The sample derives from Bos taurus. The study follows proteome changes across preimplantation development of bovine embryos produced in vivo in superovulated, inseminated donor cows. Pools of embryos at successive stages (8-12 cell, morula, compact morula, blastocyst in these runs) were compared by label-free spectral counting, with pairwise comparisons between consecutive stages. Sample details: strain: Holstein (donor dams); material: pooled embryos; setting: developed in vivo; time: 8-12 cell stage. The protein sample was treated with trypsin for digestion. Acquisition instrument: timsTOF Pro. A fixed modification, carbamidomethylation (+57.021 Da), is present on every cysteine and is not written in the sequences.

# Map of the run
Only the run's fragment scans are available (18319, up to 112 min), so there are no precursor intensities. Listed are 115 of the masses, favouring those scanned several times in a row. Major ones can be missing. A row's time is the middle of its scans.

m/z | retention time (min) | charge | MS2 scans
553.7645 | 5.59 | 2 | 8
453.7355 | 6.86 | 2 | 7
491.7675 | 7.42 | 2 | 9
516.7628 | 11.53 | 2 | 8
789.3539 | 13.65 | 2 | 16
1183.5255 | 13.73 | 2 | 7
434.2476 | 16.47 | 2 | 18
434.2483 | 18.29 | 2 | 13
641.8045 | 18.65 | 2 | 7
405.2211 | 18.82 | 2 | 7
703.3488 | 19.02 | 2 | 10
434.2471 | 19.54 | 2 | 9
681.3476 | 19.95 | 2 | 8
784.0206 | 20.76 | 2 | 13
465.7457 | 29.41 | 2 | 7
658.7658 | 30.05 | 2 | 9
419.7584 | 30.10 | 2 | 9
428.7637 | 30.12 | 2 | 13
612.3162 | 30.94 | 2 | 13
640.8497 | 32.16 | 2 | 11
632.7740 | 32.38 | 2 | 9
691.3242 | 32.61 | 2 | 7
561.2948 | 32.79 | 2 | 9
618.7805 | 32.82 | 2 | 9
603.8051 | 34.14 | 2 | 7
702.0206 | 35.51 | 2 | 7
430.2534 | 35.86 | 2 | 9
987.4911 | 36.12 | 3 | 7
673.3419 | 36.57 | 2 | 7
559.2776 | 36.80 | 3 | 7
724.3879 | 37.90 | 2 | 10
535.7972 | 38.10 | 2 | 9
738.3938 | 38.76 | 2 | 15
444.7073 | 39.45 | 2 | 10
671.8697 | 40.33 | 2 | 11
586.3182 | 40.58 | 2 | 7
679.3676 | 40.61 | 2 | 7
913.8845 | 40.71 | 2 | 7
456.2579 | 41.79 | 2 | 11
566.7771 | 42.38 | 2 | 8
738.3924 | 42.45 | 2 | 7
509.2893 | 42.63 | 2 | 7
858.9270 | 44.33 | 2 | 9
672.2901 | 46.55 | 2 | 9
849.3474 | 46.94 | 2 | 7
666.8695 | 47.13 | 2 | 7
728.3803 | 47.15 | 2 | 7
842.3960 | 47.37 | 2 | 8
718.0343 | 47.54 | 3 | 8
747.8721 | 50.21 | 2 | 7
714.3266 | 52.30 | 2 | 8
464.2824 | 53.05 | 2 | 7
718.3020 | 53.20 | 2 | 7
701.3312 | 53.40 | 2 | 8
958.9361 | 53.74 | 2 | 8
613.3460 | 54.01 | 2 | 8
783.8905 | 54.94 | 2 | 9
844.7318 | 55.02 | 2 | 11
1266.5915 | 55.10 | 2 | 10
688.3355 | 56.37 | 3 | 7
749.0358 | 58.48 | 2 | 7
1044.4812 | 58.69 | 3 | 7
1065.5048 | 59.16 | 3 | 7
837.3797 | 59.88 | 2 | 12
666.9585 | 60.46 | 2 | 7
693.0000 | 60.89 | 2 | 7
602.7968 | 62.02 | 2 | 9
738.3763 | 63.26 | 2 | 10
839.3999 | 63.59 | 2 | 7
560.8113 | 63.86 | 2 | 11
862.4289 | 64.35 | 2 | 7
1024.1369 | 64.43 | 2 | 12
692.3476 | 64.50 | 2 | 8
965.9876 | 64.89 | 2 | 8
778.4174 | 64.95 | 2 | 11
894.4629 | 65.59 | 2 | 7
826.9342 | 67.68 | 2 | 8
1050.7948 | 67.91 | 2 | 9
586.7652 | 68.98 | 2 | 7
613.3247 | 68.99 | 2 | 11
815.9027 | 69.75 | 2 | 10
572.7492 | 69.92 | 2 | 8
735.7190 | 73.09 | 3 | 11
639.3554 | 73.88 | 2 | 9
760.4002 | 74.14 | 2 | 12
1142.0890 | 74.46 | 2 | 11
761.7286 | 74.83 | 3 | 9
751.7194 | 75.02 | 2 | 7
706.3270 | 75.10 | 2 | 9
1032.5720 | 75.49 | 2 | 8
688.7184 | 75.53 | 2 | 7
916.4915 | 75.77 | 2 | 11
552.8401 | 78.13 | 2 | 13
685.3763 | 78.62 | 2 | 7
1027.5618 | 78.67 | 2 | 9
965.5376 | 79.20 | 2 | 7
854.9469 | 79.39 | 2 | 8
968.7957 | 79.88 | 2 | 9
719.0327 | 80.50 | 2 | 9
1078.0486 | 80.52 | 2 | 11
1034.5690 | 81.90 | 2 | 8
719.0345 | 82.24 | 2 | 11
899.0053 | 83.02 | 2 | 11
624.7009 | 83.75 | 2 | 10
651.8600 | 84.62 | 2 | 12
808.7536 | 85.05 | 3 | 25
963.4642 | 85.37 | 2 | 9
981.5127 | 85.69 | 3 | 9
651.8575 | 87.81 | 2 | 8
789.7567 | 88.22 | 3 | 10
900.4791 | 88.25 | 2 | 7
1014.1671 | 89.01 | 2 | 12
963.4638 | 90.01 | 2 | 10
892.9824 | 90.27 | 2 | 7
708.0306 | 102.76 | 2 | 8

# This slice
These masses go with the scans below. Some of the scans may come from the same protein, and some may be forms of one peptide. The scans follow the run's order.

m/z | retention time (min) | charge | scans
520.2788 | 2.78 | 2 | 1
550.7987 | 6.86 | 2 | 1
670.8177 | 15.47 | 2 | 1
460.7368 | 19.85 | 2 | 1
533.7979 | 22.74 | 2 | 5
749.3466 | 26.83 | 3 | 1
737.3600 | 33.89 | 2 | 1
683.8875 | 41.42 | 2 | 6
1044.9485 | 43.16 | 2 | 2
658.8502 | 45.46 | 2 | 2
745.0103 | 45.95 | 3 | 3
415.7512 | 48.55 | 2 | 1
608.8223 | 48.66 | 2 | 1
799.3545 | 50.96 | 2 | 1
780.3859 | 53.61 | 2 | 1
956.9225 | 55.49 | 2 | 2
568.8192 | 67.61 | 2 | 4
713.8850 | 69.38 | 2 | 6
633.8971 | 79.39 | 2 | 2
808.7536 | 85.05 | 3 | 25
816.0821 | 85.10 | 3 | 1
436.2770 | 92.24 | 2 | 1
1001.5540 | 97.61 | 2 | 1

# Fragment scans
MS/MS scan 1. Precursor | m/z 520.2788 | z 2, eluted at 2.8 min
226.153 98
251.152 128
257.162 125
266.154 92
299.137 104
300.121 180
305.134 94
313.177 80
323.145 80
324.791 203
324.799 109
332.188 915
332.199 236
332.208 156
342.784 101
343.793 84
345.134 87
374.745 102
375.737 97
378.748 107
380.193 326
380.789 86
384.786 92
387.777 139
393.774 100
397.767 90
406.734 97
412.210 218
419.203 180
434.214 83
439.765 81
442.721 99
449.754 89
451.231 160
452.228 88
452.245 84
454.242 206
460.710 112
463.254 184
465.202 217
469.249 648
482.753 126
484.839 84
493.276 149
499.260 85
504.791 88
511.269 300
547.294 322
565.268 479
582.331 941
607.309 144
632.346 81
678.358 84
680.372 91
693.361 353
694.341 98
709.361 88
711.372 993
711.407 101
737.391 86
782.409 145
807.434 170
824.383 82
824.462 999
ID: GGTLELHGQK, secure
Marked peaks: y(3) at 332.188; y(4) at 469.249; y(5) at 582.331; y(6) at 711.372; y(7) at 824.462; y(8)(2+) at 463.254; y(4)-17 at 452.228; y(6)-18 at 693.361; y(6)-17 at 694.341; y(7)-17 at 807.434; y(8)-18(2+) at 454.242; y(9)-18(2+) at 482.753; precursor-18(2+) at 511.269; internal HGQ at 323.145; internal ELH at 380.193; internal LELH at 493.276

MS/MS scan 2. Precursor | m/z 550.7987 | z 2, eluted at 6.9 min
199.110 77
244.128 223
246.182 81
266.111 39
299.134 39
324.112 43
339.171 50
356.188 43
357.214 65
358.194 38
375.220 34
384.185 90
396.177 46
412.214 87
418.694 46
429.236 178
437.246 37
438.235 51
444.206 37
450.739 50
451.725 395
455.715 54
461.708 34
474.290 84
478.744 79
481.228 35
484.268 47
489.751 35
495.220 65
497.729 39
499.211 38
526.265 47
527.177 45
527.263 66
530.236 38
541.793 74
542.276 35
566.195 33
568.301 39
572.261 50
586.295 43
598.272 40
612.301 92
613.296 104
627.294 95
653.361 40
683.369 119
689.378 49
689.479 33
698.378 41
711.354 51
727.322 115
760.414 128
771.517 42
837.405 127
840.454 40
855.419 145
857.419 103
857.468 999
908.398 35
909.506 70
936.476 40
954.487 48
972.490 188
ID: KDPANTVEVK, secure
Marked peaks: y(2) at 246.182; y(3) at 375.220; y(4) at 474.290; y(6) at 689.378; y(7) at 760.414; y(8) at 857.468; y(8)(2+) at 429.236; y(9) at 972.490; b(2) at 244.128; b(4) at 412.214; b(5) at 526.265; b(6) at 627.294; b(8) at 855.419; b(9) at 954.487; y(3)-18 at 357.214; y(3)-17 at 358.194; y(8)-17 at 840.454; b(8)-18 at 837.405; b(9)-18 at 936.476; precursor-18(2+) at 541.793; precursor-17(2+) at 542.276; internal PANT at 384.185; internal NTVE at 444.206

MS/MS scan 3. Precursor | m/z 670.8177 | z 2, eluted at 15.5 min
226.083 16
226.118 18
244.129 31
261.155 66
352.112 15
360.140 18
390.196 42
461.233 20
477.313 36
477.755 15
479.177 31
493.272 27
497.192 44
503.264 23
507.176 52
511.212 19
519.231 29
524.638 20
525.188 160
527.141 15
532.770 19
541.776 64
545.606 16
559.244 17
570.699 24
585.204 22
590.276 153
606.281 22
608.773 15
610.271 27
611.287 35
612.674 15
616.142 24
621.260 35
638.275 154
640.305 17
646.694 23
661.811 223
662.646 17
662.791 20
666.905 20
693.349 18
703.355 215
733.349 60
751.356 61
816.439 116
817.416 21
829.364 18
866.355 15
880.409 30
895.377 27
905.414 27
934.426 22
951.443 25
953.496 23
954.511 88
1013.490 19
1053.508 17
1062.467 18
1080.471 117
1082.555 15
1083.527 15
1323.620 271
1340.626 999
ID: EEEHILEAENK, secure
Marked peaks: y(2) at 261.155; y(3) at 390.196; y(4) at 461.233; y(5) at 590.276; y(6) at 703.355; y(7) at 816.439; y(8) at 953.496; y(9) at 1082.555; y(9)(2+) at 541.776; b(4) at 525.188; b(5) at 638.275; b(6) at 751.356; b(7) at 880.409; b(8) at 951.443; b(9) at 1080.471; y(2)-17 at 244.129; y(9)-18(2+) at 532.770; b(4)-18 at 507.176; b(6)-18 at 733.349; b(9)-18 at 1062.467; a(3) at 360.140; a(4) at 497.192; precursor-18(2+) at 661.811; precursor at 1340.626; internal EHIL at 493.272

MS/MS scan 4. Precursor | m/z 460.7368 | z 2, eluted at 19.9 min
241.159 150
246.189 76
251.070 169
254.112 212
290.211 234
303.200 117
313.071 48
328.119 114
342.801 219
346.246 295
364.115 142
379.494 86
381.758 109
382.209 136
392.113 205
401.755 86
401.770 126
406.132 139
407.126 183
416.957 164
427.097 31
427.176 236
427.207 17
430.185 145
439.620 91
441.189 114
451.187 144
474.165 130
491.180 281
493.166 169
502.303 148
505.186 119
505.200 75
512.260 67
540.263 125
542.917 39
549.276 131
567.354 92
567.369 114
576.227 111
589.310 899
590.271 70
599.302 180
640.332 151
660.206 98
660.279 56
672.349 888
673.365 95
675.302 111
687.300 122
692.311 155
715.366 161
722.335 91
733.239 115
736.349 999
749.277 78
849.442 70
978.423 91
ID: ALM[+15.9949]DEVVK, secure
Marked peaks: y(5) at 589.310; y(6) at 736.349; y(7) at 849.442; b(5) at 576.227; b(6) at 675.302; y(6)-64 at 672.349; internal M[+15.9949]DEV at 491.180

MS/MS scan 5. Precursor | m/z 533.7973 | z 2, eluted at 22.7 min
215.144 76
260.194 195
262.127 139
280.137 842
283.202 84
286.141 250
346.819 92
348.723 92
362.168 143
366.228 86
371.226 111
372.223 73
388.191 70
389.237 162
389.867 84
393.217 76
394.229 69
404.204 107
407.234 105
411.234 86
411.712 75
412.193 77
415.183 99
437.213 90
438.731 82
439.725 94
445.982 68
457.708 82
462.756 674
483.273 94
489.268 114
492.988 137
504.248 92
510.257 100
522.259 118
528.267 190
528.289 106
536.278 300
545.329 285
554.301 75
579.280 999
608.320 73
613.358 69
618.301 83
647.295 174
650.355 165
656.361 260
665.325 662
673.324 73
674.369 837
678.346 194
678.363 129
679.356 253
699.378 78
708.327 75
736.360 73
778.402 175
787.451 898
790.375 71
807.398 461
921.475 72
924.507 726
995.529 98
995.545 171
ID: AAHLEGVELK, secure
Marked peaks: y(2) at 260.194; y(3) at 389.237; y(5) at 545.329; y(6) at 674.369; y(7) at 787.451; y(7)(2+) at 394.229; y(8) at 924.507; y(8)(2+) at 462.756; y(9) at 995.545; b(3) at 280.137; b(4) at 393.217; b(5) at 522.259; b(6) at 579.280; b(7) at 678.363; b(8) at 807.398; b(8)(2+) at 404.204; y(3)-18 at 371.226; y(6)-18 at 656.361; y(9)-18(2+) at 489.268; b(3)-18 at 262.127; b(5)-18 at 504.248; a(7) at 650.355; internal EGVE at 415.183; internal HLEG at 437.213

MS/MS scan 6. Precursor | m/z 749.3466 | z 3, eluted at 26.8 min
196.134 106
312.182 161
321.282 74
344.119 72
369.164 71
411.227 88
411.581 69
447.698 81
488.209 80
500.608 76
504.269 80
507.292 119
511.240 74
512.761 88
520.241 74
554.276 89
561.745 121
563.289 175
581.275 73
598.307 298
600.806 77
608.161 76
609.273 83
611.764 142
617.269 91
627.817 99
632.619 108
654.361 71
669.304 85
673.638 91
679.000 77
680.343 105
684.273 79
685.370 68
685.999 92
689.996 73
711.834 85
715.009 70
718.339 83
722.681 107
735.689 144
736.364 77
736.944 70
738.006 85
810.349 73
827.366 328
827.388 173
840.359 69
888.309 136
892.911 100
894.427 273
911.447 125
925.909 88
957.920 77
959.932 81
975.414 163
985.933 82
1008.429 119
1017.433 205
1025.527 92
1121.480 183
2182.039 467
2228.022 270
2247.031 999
ID: VLGQHQM[+15.9949]TITFM[+15.9949]NDNTAHR, probable
Marked peaks: y(2) at 312.182; y(5) at 598.307; y(7) at 827.366; y(9) at 1121.480; y(10)(2+) at 611.764; y(17)(2+) at 1017.433; b(8) at 911.447; b(9)(2+) at 512.761; b(10)(2+) at 563.289; y(5)-17 at 581.275; y(7)-17 at 810.349; y(17)-18(2+) at 1008.429; b(8)-17 at 894.427; b(10)-18(2+) at 554.276; b(11)-18(2+) at 627.817; internal NDN at 344.119

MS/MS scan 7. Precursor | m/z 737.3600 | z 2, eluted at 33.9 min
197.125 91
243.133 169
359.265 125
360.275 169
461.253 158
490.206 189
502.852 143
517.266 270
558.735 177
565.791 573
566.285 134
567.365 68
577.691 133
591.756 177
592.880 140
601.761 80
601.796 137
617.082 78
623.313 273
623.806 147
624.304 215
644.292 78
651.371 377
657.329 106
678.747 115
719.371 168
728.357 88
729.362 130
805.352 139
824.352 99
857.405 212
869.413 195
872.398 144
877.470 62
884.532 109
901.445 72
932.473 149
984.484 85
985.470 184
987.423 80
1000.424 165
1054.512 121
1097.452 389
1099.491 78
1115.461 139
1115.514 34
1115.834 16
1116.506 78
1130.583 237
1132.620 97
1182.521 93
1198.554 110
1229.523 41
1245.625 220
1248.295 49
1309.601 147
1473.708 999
ID: EVDPTGHSYELVK, secure
Marked peaks: y(3) at 359.265; y(5) at 651.371; y(8) at 932.473; y(9)(2+) at 517.266; y(10) at 1130.583; y(10)(2+) at 565.791; y(11) at 1245.625; y(11)(2+) at 623.313; b(10) at 1115.461; b(8)-18 at 805.352; b(10)-18 at 1097.452; b(12)-18 at 1309.601; precursor-18(2+) at 728.357

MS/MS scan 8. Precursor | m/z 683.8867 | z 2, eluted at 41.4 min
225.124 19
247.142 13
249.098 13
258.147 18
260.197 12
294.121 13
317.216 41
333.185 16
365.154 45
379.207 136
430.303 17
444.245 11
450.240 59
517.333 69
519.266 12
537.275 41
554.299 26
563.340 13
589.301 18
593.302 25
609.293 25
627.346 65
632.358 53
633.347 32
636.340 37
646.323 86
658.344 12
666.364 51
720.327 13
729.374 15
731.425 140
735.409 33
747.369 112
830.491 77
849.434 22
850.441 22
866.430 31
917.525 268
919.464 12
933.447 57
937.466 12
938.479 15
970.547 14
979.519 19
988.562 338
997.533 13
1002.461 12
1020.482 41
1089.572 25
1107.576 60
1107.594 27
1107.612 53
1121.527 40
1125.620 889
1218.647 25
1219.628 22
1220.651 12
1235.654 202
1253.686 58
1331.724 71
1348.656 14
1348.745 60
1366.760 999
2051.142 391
ID: IQHASVVDSLGLK, secure
Marked peaks: y(2) at 260.197; y(3) at 317.216; y(4) at 430.303; y(5) at 517.333; y(6) at 632.358; y(7) at 731.425; y(8) at 830.491; y(9) at 917.525; y(10) at 988.562; y(11) at 1125.620; y(12) at 1253.686; y(12)(2+) at 627.346; b(3) at 379.207; b(4) at 450.240; b(5) at 537.275; b(6) at 636.340; b(7) at 735.409; b(8) at 850.441; b(9) at 937.466; b(11) at 1107.576; b(11)(2+) at 554.299; b(12) at 1220.651; y(10)-18 at 970.547; y(11)-18 at 1107.612; y(12)-18 at 1235.654; b(2)-17 at 225.124; b(5)-18 at 519.266; b(9)-18 at 919.464; b(11)-18 at 1089.572; precursor at 1366.760
Likely co-fragmented peptide: VFTSWTGGGAAASR/2 at m/z 684.34, with b(2) at 247.142; y(3) at 333.185; y(7) at 589.301; y(8) at 646.323; y(9) at 747.369; y(10) at 933.447; y(11) at 1020.482; y(12) at 1121.527

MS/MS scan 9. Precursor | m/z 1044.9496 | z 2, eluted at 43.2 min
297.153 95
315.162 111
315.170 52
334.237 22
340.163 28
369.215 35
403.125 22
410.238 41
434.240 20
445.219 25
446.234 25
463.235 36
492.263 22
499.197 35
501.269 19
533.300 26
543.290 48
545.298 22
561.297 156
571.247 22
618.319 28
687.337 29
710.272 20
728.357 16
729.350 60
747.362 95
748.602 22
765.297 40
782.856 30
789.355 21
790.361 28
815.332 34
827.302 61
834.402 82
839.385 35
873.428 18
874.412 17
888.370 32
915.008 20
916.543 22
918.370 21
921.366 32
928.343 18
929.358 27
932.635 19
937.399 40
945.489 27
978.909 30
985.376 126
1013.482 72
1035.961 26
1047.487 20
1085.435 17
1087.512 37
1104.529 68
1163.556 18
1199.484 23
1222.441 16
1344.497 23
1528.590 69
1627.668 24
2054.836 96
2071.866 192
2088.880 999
ID: NSLFVGESGNVGTEM[+15.9949]M[+15.9949]DNR, secure
Marked peaks: y(6) at 827.302; y(7) at 928.343; y(8) at 985.376; y(14) at 1528.590; y(15) at 1627.668; b(3) at 315.170; b(5) at 561.297; b(6) at 618.319; b(7) at 747.362; b(8) at 834.402; b(11) at 1104.529; y(8)-64 at 921.366; y(18)-18(2+) at 978.909; b(3)-18 at 297.153; b(5)-18 at 543.290; b(7)-18 at 729.350; b(11)-17 at 1087.512; precursor-18(2+) at 1035.961; precursor at 2088.880

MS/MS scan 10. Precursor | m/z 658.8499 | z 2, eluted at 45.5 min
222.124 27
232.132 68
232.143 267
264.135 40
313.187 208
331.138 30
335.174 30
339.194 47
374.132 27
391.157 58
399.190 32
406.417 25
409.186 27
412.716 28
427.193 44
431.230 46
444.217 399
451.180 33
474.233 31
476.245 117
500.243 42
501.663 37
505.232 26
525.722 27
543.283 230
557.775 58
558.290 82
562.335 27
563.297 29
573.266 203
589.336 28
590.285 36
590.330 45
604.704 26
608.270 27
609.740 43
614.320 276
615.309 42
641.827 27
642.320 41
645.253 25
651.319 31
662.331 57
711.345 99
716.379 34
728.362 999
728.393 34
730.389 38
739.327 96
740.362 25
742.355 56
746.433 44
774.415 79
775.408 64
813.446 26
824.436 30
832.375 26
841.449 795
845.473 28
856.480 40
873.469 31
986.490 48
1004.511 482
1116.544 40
ID: LAQYLNAVPDGR, secure
Marked peaks: y(2) at 232.143; y(4) at 444.217; y(5) at 543.283; y(6) at 614.320; y(7) at 728.362; y(8) at 841.449; y(9) at 1004.511; b(3) at 313.187; b(4) at 476.245; b(5) at 589.336; b(7) at 774.415; b(8) at 873.469; y(4)-17 at 427.193; y(7)-17 at 711.345; y(8)-17 at 824.436; y(8)-17(2+) at 412.716; y(9)-18 at 986.490; y(10)-18(2+) at 557.775

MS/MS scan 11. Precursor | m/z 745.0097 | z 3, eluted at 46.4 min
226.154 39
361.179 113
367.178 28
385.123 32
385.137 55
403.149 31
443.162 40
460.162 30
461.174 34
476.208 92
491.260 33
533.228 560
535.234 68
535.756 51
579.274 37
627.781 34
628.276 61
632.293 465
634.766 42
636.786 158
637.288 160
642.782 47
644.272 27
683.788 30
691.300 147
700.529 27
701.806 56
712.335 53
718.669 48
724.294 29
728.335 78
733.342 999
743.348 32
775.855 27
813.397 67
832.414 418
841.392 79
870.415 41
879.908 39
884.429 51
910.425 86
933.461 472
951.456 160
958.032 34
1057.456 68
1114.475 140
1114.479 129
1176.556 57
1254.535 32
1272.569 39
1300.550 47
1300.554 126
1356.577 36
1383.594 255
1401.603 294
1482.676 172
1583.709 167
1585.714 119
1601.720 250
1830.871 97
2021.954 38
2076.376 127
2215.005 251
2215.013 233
ID: DDTAGPKPQM[+15.9949]GWTVTVGDGER, secure
Marked peaks: y(3) at 361.179; y(4) at 476.208; y(5) at 533.228; y(6) at 632.293; y(7) at 733.342; y(7)(2+) at 367.178; y(8) at 832.414; y(9) at 933.461; y(11) at 1176.556; y(17) at 1830.871; y(18)(2+) at 951.456; b(4) at 403.149; b(5) at 460.162; b(9) at 910.425; b(10) at 1057.456; b(11) at 1114.479; b(12) at 1300.554; b(13) at 1401.603; b(15) at 1601.720; b(4)-18 at 385.137; b(13)-18 at 1383.594; b(14)-18 at 1482.676; b(15)-18 at 1583.709; a(12) at 1272.569; internal PK at 226.154

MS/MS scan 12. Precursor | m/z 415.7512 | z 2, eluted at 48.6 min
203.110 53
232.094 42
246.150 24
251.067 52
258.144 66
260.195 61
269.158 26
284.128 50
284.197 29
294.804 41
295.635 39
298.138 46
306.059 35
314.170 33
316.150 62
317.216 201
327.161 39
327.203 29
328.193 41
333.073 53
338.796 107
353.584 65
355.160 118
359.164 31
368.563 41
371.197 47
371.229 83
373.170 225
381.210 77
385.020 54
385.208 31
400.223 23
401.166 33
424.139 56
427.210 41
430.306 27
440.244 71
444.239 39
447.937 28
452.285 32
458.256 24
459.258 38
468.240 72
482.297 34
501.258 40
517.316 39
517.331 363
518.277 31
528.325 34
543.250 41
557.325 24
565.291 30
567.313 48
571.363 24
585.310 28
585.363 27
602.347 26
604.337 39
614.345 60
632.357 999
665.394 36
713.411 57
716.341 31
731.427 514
Compared with scan 8, the neutral mass is about 536.27 Da lighter. The peaks in common include that scan's y(2), y(3), y(5), y(6) and y(7). Moved by the same mass: scan 8's b(8) to 314.170 (b(3) here).
ID: VVDSLGLK, secure
Marked peaks: y(2) at 260.195; y(3) at 317.216; y(5) at 517.331; y(6) at 632.357; y(7) at 731.427; b(3) at 314.170; y(6)-18 at 614.345; y(7)-18 at 713.411; internal SLG at 258.144; internal LGL at 284.197; internal DSL-18 at 298.138; internal DSL at 316.150; internal SLGL at 371.229; internal DSLG at 373.170

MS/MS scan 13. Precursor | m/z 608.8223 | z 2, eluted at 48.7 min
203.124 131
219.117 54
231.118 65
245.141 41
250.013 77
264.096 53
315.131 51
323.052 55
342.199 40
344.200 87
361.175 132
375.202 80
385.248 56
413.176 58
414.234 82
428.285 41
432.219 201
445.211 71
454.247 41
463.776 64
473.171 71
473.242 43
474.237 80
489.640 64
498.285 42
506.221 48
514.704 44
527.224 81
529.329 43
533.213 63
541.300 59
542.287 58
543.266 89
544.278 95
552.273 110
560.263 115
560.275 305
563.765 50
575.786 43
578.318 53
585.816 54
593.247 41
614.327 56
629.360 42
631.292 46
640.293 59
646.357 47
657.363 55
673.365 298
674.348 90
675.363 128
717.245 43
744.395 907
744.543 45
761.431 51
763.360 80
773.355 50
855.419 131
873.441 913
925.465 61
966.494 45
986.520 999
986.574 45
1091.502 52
ID: MVLEALQAGER, secure
Marked peaks: y(4) at 432.219; y(5) at 560.275; y(6) at 673.365; y(7) at 744.395; y(8) at 873.441; y(9) at 986.520; b(2) at 231.118; b(3) at 344.200; b(4) at 473.242; b(5) at 544.278; b(6) at 657.363; y(8)-18 at 855.419; a(2) at 203.124; internal VLE at 342.199

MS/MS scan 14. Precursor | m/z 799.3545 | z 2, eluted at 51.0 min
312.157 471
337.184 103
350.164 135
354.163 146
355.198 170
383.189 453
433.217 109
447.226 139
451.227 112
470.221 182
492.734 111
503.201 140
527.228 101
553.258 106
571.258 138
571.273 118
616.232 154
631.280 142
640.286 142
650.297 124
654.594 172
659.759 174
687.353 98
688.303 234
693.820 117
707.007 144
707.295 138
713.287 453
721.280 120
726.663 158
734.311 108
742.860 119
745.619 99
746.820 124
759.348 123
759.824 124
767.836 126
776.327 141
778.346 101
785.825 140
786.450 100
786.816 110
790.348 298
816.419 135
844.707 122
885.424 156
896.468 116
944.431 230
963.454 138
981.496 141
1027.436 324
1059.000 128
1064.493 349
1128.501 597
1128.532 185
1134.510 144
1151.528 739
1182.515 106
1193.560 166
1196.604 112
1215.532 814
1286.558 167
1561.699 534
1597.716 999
ID: DPVASTSNLDM[+15.9949]EFR, probable
Marked peaks: y(3) at 451.227; y(5) at 713.287; y(8) at 1027.436; y(9) at 1128.501; y(10) at 1215.532; y(11) at 1286.558; b(3) at 312.157; b(4) at 383.189; b(5) at 470.221; b(6) at 571.273; b(9) at 885.424; y(3)-18 at 433.217; y(9)-64 at 1064.493; y(10)-64 at 1151.528; b(6)-18 at 553.258; b(7)-18 at 640.286; a(4) at 355.198; precursor-18(2+) at 790.348; precursor at 1597.716

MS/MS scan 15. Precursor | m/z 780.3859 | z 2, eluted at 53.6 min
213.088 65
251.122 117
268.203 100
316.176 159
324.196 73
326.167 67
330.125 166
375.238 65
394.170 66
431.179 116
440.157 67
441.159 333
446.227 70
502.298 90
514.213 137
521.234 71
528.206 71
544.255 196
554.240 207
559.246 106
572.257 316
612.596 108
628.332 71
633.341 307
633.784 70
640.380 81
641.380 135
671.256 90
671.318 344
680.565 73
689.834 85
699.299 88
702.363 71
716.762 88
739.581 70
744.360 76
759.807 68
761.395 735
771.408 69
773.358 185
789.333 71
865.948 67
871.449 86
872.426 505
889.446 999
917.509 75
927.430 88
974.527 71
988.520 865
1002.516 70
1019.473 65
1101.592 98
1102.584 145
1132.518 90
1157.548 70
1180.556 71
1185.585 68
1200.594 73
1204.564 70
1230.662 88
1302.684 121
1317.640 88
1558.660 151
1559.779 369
ID: EEAELVQQMGANIK, secure
Marked peaks: y(5) at 502.298; y(6) at 633.341; y(7) at 761.395; y(8) at 889.446; y(9) at 988.520; y(10) at 1101.592; y(11) at 1230.662; b(3) at 330.125; b(5) at 572.257; b(6) at 671.318; b(8) at 927.430; y(7)-17 at 744.360; y(8)-17 at 872.426; b(4)-18 at 441.159; b(5)-18 at 554.240; a(5) at 544.255

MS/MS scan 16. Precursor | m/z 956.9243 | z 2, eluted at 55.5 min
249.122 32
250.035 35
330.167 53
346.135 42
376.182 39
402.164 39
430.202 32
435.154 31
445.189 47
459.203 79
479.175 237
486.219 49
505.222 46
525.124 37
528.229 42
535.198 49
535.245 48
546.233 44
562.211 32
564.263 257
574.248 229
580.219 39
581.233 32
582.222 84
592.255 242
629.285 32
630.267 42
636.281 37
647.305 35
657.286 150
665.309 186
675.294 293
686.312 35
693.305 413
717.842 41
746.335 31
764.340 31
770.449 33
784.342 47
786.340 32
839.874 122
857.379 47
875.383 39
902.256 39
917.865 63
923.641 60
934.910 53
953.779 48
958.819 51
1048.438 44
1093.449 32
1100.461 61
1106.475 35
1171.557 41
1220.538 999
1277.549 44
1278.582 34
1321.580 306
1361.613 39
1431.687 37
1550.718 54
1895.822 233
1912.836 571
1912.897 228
ID: FSEDLTPEETQTSWDK, probable
Marked peaks: y(4) at 535.245; y(6) at 764.340; y(10) at 1220.538; y(11) at 1321.580; y(12)(2+) at 717.842; y(14)(2+) at 839.874; b(4) at 479.175; b(5) at 592.255; b(6) at 693.305; b(9) at 1048.438; b(11) at 1277.549; y(3)-18 at 430.202; y(6)-18 at 746.335; y(9)-17 at 1106.475; b(3)-18 at 346.135; b(5)-18 at 574.248; b(6)-18 at 675.294; a(5) at 564.263; a(6) at 665.309; precursor at 1912.836; internal DLT at 330.167; internal SEDL at 445.189; internal EDLT at 459.203

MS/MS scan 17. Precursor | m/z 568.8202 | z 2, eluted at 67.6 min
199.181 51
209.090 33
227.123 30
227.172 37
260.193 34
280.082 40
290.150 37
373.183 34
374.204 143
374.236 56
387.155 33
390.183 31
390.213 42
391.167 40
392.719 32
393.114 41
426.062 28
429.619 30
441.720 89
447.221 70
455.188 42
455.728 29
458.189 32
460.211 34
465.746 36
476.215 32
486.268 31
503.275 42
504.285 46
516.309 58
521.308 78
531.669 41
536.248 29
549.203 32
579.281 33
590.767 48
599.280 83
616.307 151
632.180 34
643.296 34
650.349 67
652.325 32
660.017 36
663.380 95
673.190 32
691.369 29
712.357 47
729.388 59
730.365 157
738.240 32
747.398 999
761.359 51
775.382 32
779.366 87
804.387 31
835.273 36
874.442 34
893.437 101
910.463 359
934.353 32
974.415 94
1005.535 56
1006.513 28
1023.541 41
ID: no peptide assigned

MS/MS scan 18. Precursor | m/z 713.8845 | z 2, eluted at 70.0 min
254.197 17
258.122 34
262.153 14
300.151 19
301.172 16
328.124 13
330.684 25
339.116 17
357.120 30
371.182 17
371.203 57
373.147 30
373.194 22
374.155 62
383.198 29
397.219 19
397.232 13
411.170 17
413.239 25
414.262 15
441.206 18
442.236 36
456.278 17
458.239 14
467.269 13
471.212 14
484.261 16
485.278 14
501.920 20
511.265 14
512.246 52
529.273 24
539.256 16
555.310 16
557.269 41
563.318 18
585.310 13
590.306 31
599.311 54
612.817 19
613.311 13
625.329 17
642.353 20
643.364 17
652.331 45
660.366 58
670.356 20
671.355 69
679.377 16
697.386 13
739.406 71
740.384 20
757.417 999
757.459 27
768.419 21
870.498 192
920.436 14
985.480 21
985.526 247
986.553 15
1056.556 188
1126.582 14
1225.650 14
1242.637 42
ID: ALWADLPPSTISR, secure
Marked peaks: y(2) at 262.153; y(5) at 563.318; y(6) at 660.366; y(6)(2+) at 330.684; y(7) at 757.417; y(8) at 870.498; y(9) at 985.526; y(10) at 1056.556; y(11) at 1242.637; b(3) at 371.203; b(4) at 442.236; b(5) at 557.269; b(6) at 670.356; y(6)-18 at 642.353; y(7)-18 at 739.406; y(7)-17 at 740.384; y(9)-18(2+) at 484.261; y(11)-18(2+) at 612.817; y(11)-17(2+) at 613.311; b(5)-18 at 539.256; b(6)-18 at 652.331; a(5) at 529.273; internal WA at 258.122; internal WAD at 373.147

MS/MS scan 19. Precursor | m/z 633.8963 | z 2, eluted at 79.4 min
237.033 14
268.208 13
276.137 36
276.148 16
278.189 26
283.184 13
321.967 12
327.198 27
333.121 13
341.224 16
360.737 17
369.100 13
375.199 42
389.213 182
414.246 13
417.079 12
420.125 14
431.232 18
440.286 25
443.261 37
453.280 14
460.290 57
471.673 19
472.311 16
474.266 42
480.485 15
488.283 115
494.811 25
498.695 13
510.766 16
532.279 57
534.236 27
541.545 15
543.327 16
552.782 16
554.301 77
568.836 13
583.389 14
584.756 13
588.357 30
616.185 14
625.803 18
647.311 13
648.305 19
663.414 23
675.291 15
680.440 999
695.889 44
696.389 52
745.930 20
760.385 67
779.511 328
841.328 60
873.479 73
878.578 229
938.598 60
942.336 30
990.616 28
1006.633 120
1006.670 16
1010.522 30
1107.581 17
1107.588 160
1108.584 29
ID: IFQVVPIPVVR, secure
Marked peaks: y(5) at 583.389; y(6) at 680.440; y(7) at 779.511; y(8) at 878.578; y(9) at 1006.633; b(3) at 389.213; b(4) at 488.283; y(4)-17 at 453.280; y(6)-17 at 663.414; y(10)-17(2+) at 568.836; a(4) at 460.290; internal QVV at 327.198; internal FQV at 375.199; internal FQVV at 474.266

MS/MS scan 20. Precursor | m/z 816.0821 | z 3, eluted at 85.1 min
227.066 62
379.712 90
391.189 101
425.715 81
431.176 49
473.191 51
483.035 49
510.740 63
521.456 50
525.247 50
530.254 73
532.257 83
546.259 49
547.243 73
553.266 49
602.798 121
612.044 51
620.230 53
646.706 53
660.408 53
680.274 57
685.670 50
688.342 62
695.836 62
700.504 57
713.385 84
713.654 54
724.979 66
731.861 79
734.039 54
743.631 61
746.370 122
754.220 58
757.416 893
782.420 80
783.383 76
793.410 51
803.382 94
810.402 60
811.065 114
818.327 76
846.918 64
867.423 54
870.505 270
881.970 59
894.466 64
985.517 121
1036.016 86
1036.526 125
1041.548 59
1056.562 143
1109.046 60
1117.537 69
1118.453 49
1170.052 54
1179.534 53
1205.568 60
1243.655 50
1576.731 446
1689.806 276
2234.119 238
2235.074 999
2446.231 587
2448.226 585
Relative to scan 18, this peptide measures about 1019.47 Da heavier. The peaks in common include that scan's y(7), y(8), y(9) and y(10). Moved by the same mass: that scan's b(5) to 1576.731 (b(13) here), b(6) to 1689.806 (b(14) here).
ID: VIYENEIHALWADLPPSTISR plus a sodium ion in place of a proton (+21.982 Da), site not determined, probable
Marked peaks: y(7) at 757.416; y(8) at 870.505; y(9) at 985.517; y(10) at 1056.562; y(14)(2+) at 782.420; y(18)(2+) at 1036.016; y(19) at 2234.119; y(19)(2+) at 1117.537; b(8)(2+) at 510.740; b(9)(2+) at 546.259; b(10)(2+) at 602.798; b(11)(2+) at 695.836; b(13) at 1576.731; b(14) at 1689.806; y(16)-18(2+) at 894.466; y(19)-17(2+) at 1109.046; precursor-17(3+) at 810.402; precursor at 2446.231; y(18)(2+) iso1 at 1036.526

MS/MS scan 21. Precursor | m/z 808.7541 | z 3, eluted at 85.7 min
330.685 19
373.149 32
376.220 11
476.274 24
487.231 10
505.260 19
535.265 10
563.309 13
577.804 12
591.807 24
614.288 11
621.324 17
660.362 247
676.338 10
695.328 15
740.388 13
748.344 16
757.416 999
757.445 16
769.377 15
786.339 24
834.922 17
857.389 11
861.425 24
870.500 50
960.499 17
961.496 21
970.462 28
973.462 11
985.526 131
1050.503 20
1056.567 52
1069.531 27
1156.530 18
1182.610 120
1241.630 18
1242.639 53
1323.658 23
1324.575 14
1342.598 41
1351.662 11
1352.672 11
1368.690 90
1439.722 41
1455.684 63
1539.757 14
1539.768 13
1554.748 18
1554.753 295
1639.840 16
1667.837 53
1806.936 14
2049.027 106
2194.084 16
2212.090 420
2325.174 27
Compared with scan 20, the neutral mass is about 21.98 Da lighter. Shared peaks include scan 20's y(7), y(8), y(9) and y(10). Moved by the same mass, divided by the ion's charge: that scan's b(9)(2+) to 535.265, b(10)(2+) to 591.807, b(13) to 1554.753, b(14) to 1667.837, y(19) to 2212.090.
ID: VIYENEIHALWADLPPSTISR, secure
Marked peaks: y(4) at 476.274; y(5) at 563.309; y(6) at 660.362; y(6)(2+) at 330.685; y(7) at 757.416; y(8) at 870.500; y(9) at 985.526; y(10) at 1056.567; y(11) at 1242.639; y(17)(2+) at 960.499; y(18) at 2049.027; y(19) at 2212.090; y(20) at 2325.174; b(3) at 376.220; b(4) at 505.260; b(6) at 748.344; b(7) at 861.425; b(9) at 1069.531; b(9)(2+) at 535.265; b(10) at 1182.610; b(10)(2+) at 591.807; b(11) at 1368.690; b(12) at 1439.722; b(13) at 1554.753; b(14) at 1667.837; y(7)-17 at 740.388; y(19)-18 at 2194.084; b(11)-17 at 1351.662; b(11)-17(2+) at 676.338; a(14) at 1639.840; internal WAD at 373.149; b(11)-17 iso1 at 1352.672

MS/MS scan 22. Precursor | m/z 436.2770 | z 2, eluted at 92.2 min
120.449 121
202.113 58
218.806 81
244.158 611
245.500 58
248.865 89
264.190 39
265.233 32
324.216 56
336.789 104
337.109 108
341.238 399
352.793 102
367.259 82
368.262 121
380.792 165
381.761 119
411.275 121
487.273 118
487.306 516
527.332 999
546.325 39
ID: KKQAAAVR, uncertain
Marked peaks: y(5) at 487.306; y(5)(2+) at 244.158; b(5) at 527.332

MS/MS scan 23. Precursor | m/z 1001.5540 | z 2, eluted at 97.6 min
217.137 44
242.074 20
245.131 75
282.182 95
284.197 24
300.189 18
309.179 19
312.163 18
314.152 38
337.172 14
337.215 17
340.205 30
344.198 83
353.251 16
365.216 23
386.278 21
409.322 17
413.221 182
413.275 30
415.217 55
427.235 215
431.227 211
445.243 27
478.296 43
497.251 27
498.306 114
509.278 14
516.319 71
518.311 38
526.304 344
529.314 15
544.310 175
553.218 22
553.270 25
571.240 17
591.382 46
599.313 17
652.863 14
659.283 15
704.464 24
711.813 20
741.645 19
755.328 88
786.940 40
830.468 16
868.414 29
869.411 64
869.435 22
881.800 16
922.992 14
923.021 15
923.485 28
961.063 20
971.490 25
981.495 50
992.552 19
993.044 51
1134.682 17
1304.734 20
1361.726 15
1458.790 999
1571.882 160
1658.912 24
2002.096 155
ID: MIVSLPGPILLLSDGSSFR, secure
Marked peaks: y(5) at 553.270; y(7) at 755.328; y(8) at 868.414; y(9) at 981.495; y(12) at 1304.734; y(12)(2+) at 652.863; y(13) at 1361.726; y(14) at 1458.790; y(15) at 1571.882; y(16) at 1658.912; b(2) at 245.131; b(3) at 344.198; b(4) at 431.227; b(5) at 544.310; b(11) at 1134.682; b(4)-18 at 413.221; b(5)-18 at 526.304; a(2) at 217.137; a(5) at 516.319; precursor-18(2+) at 992.552; precursor-17(2+) at 993.044; precursor at 2002.096; internal IVS-18 at 282.182; internal IVS at 300.189; internal LPGP at 365.216; internal IVSL at 413.275; internal PGPILL at 591.382

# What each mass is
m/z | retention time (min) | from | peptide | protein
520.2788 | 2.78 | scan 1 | GGTLELHGQK | CEMIP
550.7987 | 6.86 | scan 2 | KDPANTVEVK | H1-8
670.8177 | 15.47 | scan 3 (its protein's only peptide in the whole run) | EEEHILEAENK | BCAP29 (rests on one peptide)
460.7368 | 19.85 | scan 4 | ALM[+15.9949]DEVVK | PGK1
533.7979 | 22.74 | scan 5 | AAHLEGVELK | CEMIP
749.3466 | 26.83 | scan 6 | VLGQHQM[+15.9949]TITFM[+15.9949]NDNTAHR | ZP2
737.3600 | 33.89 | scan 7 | EVDPTGHSYELVK | MAGE domain-containing protein (G3MYS0)
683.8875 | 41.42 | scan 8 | IQHASVVDSLGLK | ZP2
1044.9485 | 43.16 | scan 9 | NSLFVGESGNVGTEM[+15.9949]M[+15.9949]DNR | CEMIP
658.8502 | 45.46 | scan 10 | LAQYLNAVPDGR | CEMIP
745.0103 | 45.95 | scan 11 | DDTAGPKPQM[+15.9949]GWTVTVGDGER | ZP2
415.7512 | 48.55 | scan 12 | VVDSLGLK | ZP2
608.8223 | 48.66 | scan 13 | MVLEALQAGER | H1-8
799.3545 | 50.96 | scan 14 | DPVASTSNLDM[+15.9949]EFR | PLTP
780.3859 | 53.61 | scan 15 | EEAELVQQMGANIK | TMEM120B
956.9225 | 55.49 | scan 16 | FSEDLTPEETQTSWDK | ASTL
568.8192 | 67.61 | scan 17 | unknown | -
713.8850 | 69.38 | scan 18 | ALWADLPPSTISR | ZP2
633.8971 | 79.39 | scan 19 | IFQVVPIPVVR | CEMIP
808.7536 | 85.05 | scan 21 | VIYENEIHALWADLPPSTISR | ZP2
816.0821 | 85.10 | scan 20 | VIYENEIHALWADLPPSTISR + a sodium ion in place of a proton (+21.982 Da) (site open) | ZP2
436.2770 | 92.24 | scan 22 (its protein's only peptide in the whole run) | KKQAAAVR (only a guess) | ZFHX4, if the peptide is right (rests on one peptide)
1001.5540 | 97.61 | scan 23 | MIVSLPGPILLLSDGSSFR | ZP2

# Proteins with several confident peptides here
- Scans 1, 5, 9, 10 and 19: 5 peptides of hyaluronoglucosaminidase (CEMIP, A0A3Q1NM28). These scans cover residues 218-227, 289-300, 606-615, 905-923 and 1417-1427 of its 1431 residues.
- Scans 2 and 13: 2 peptides of Histone H1.8 (H1-8, Q3HNG7). These scans cover residues 59-69 and 162-171 of its 343 residues.
- Scans 6, 8, 11, 12, 18, 20, 21 and 23: 7 peptides of Zona pellucida sperm-binding protein 2 (ZP2, Q9BH10). These scans cover residues 68-80, 106-124, 168-188, 430-450 and 647-665 of its 713 residues.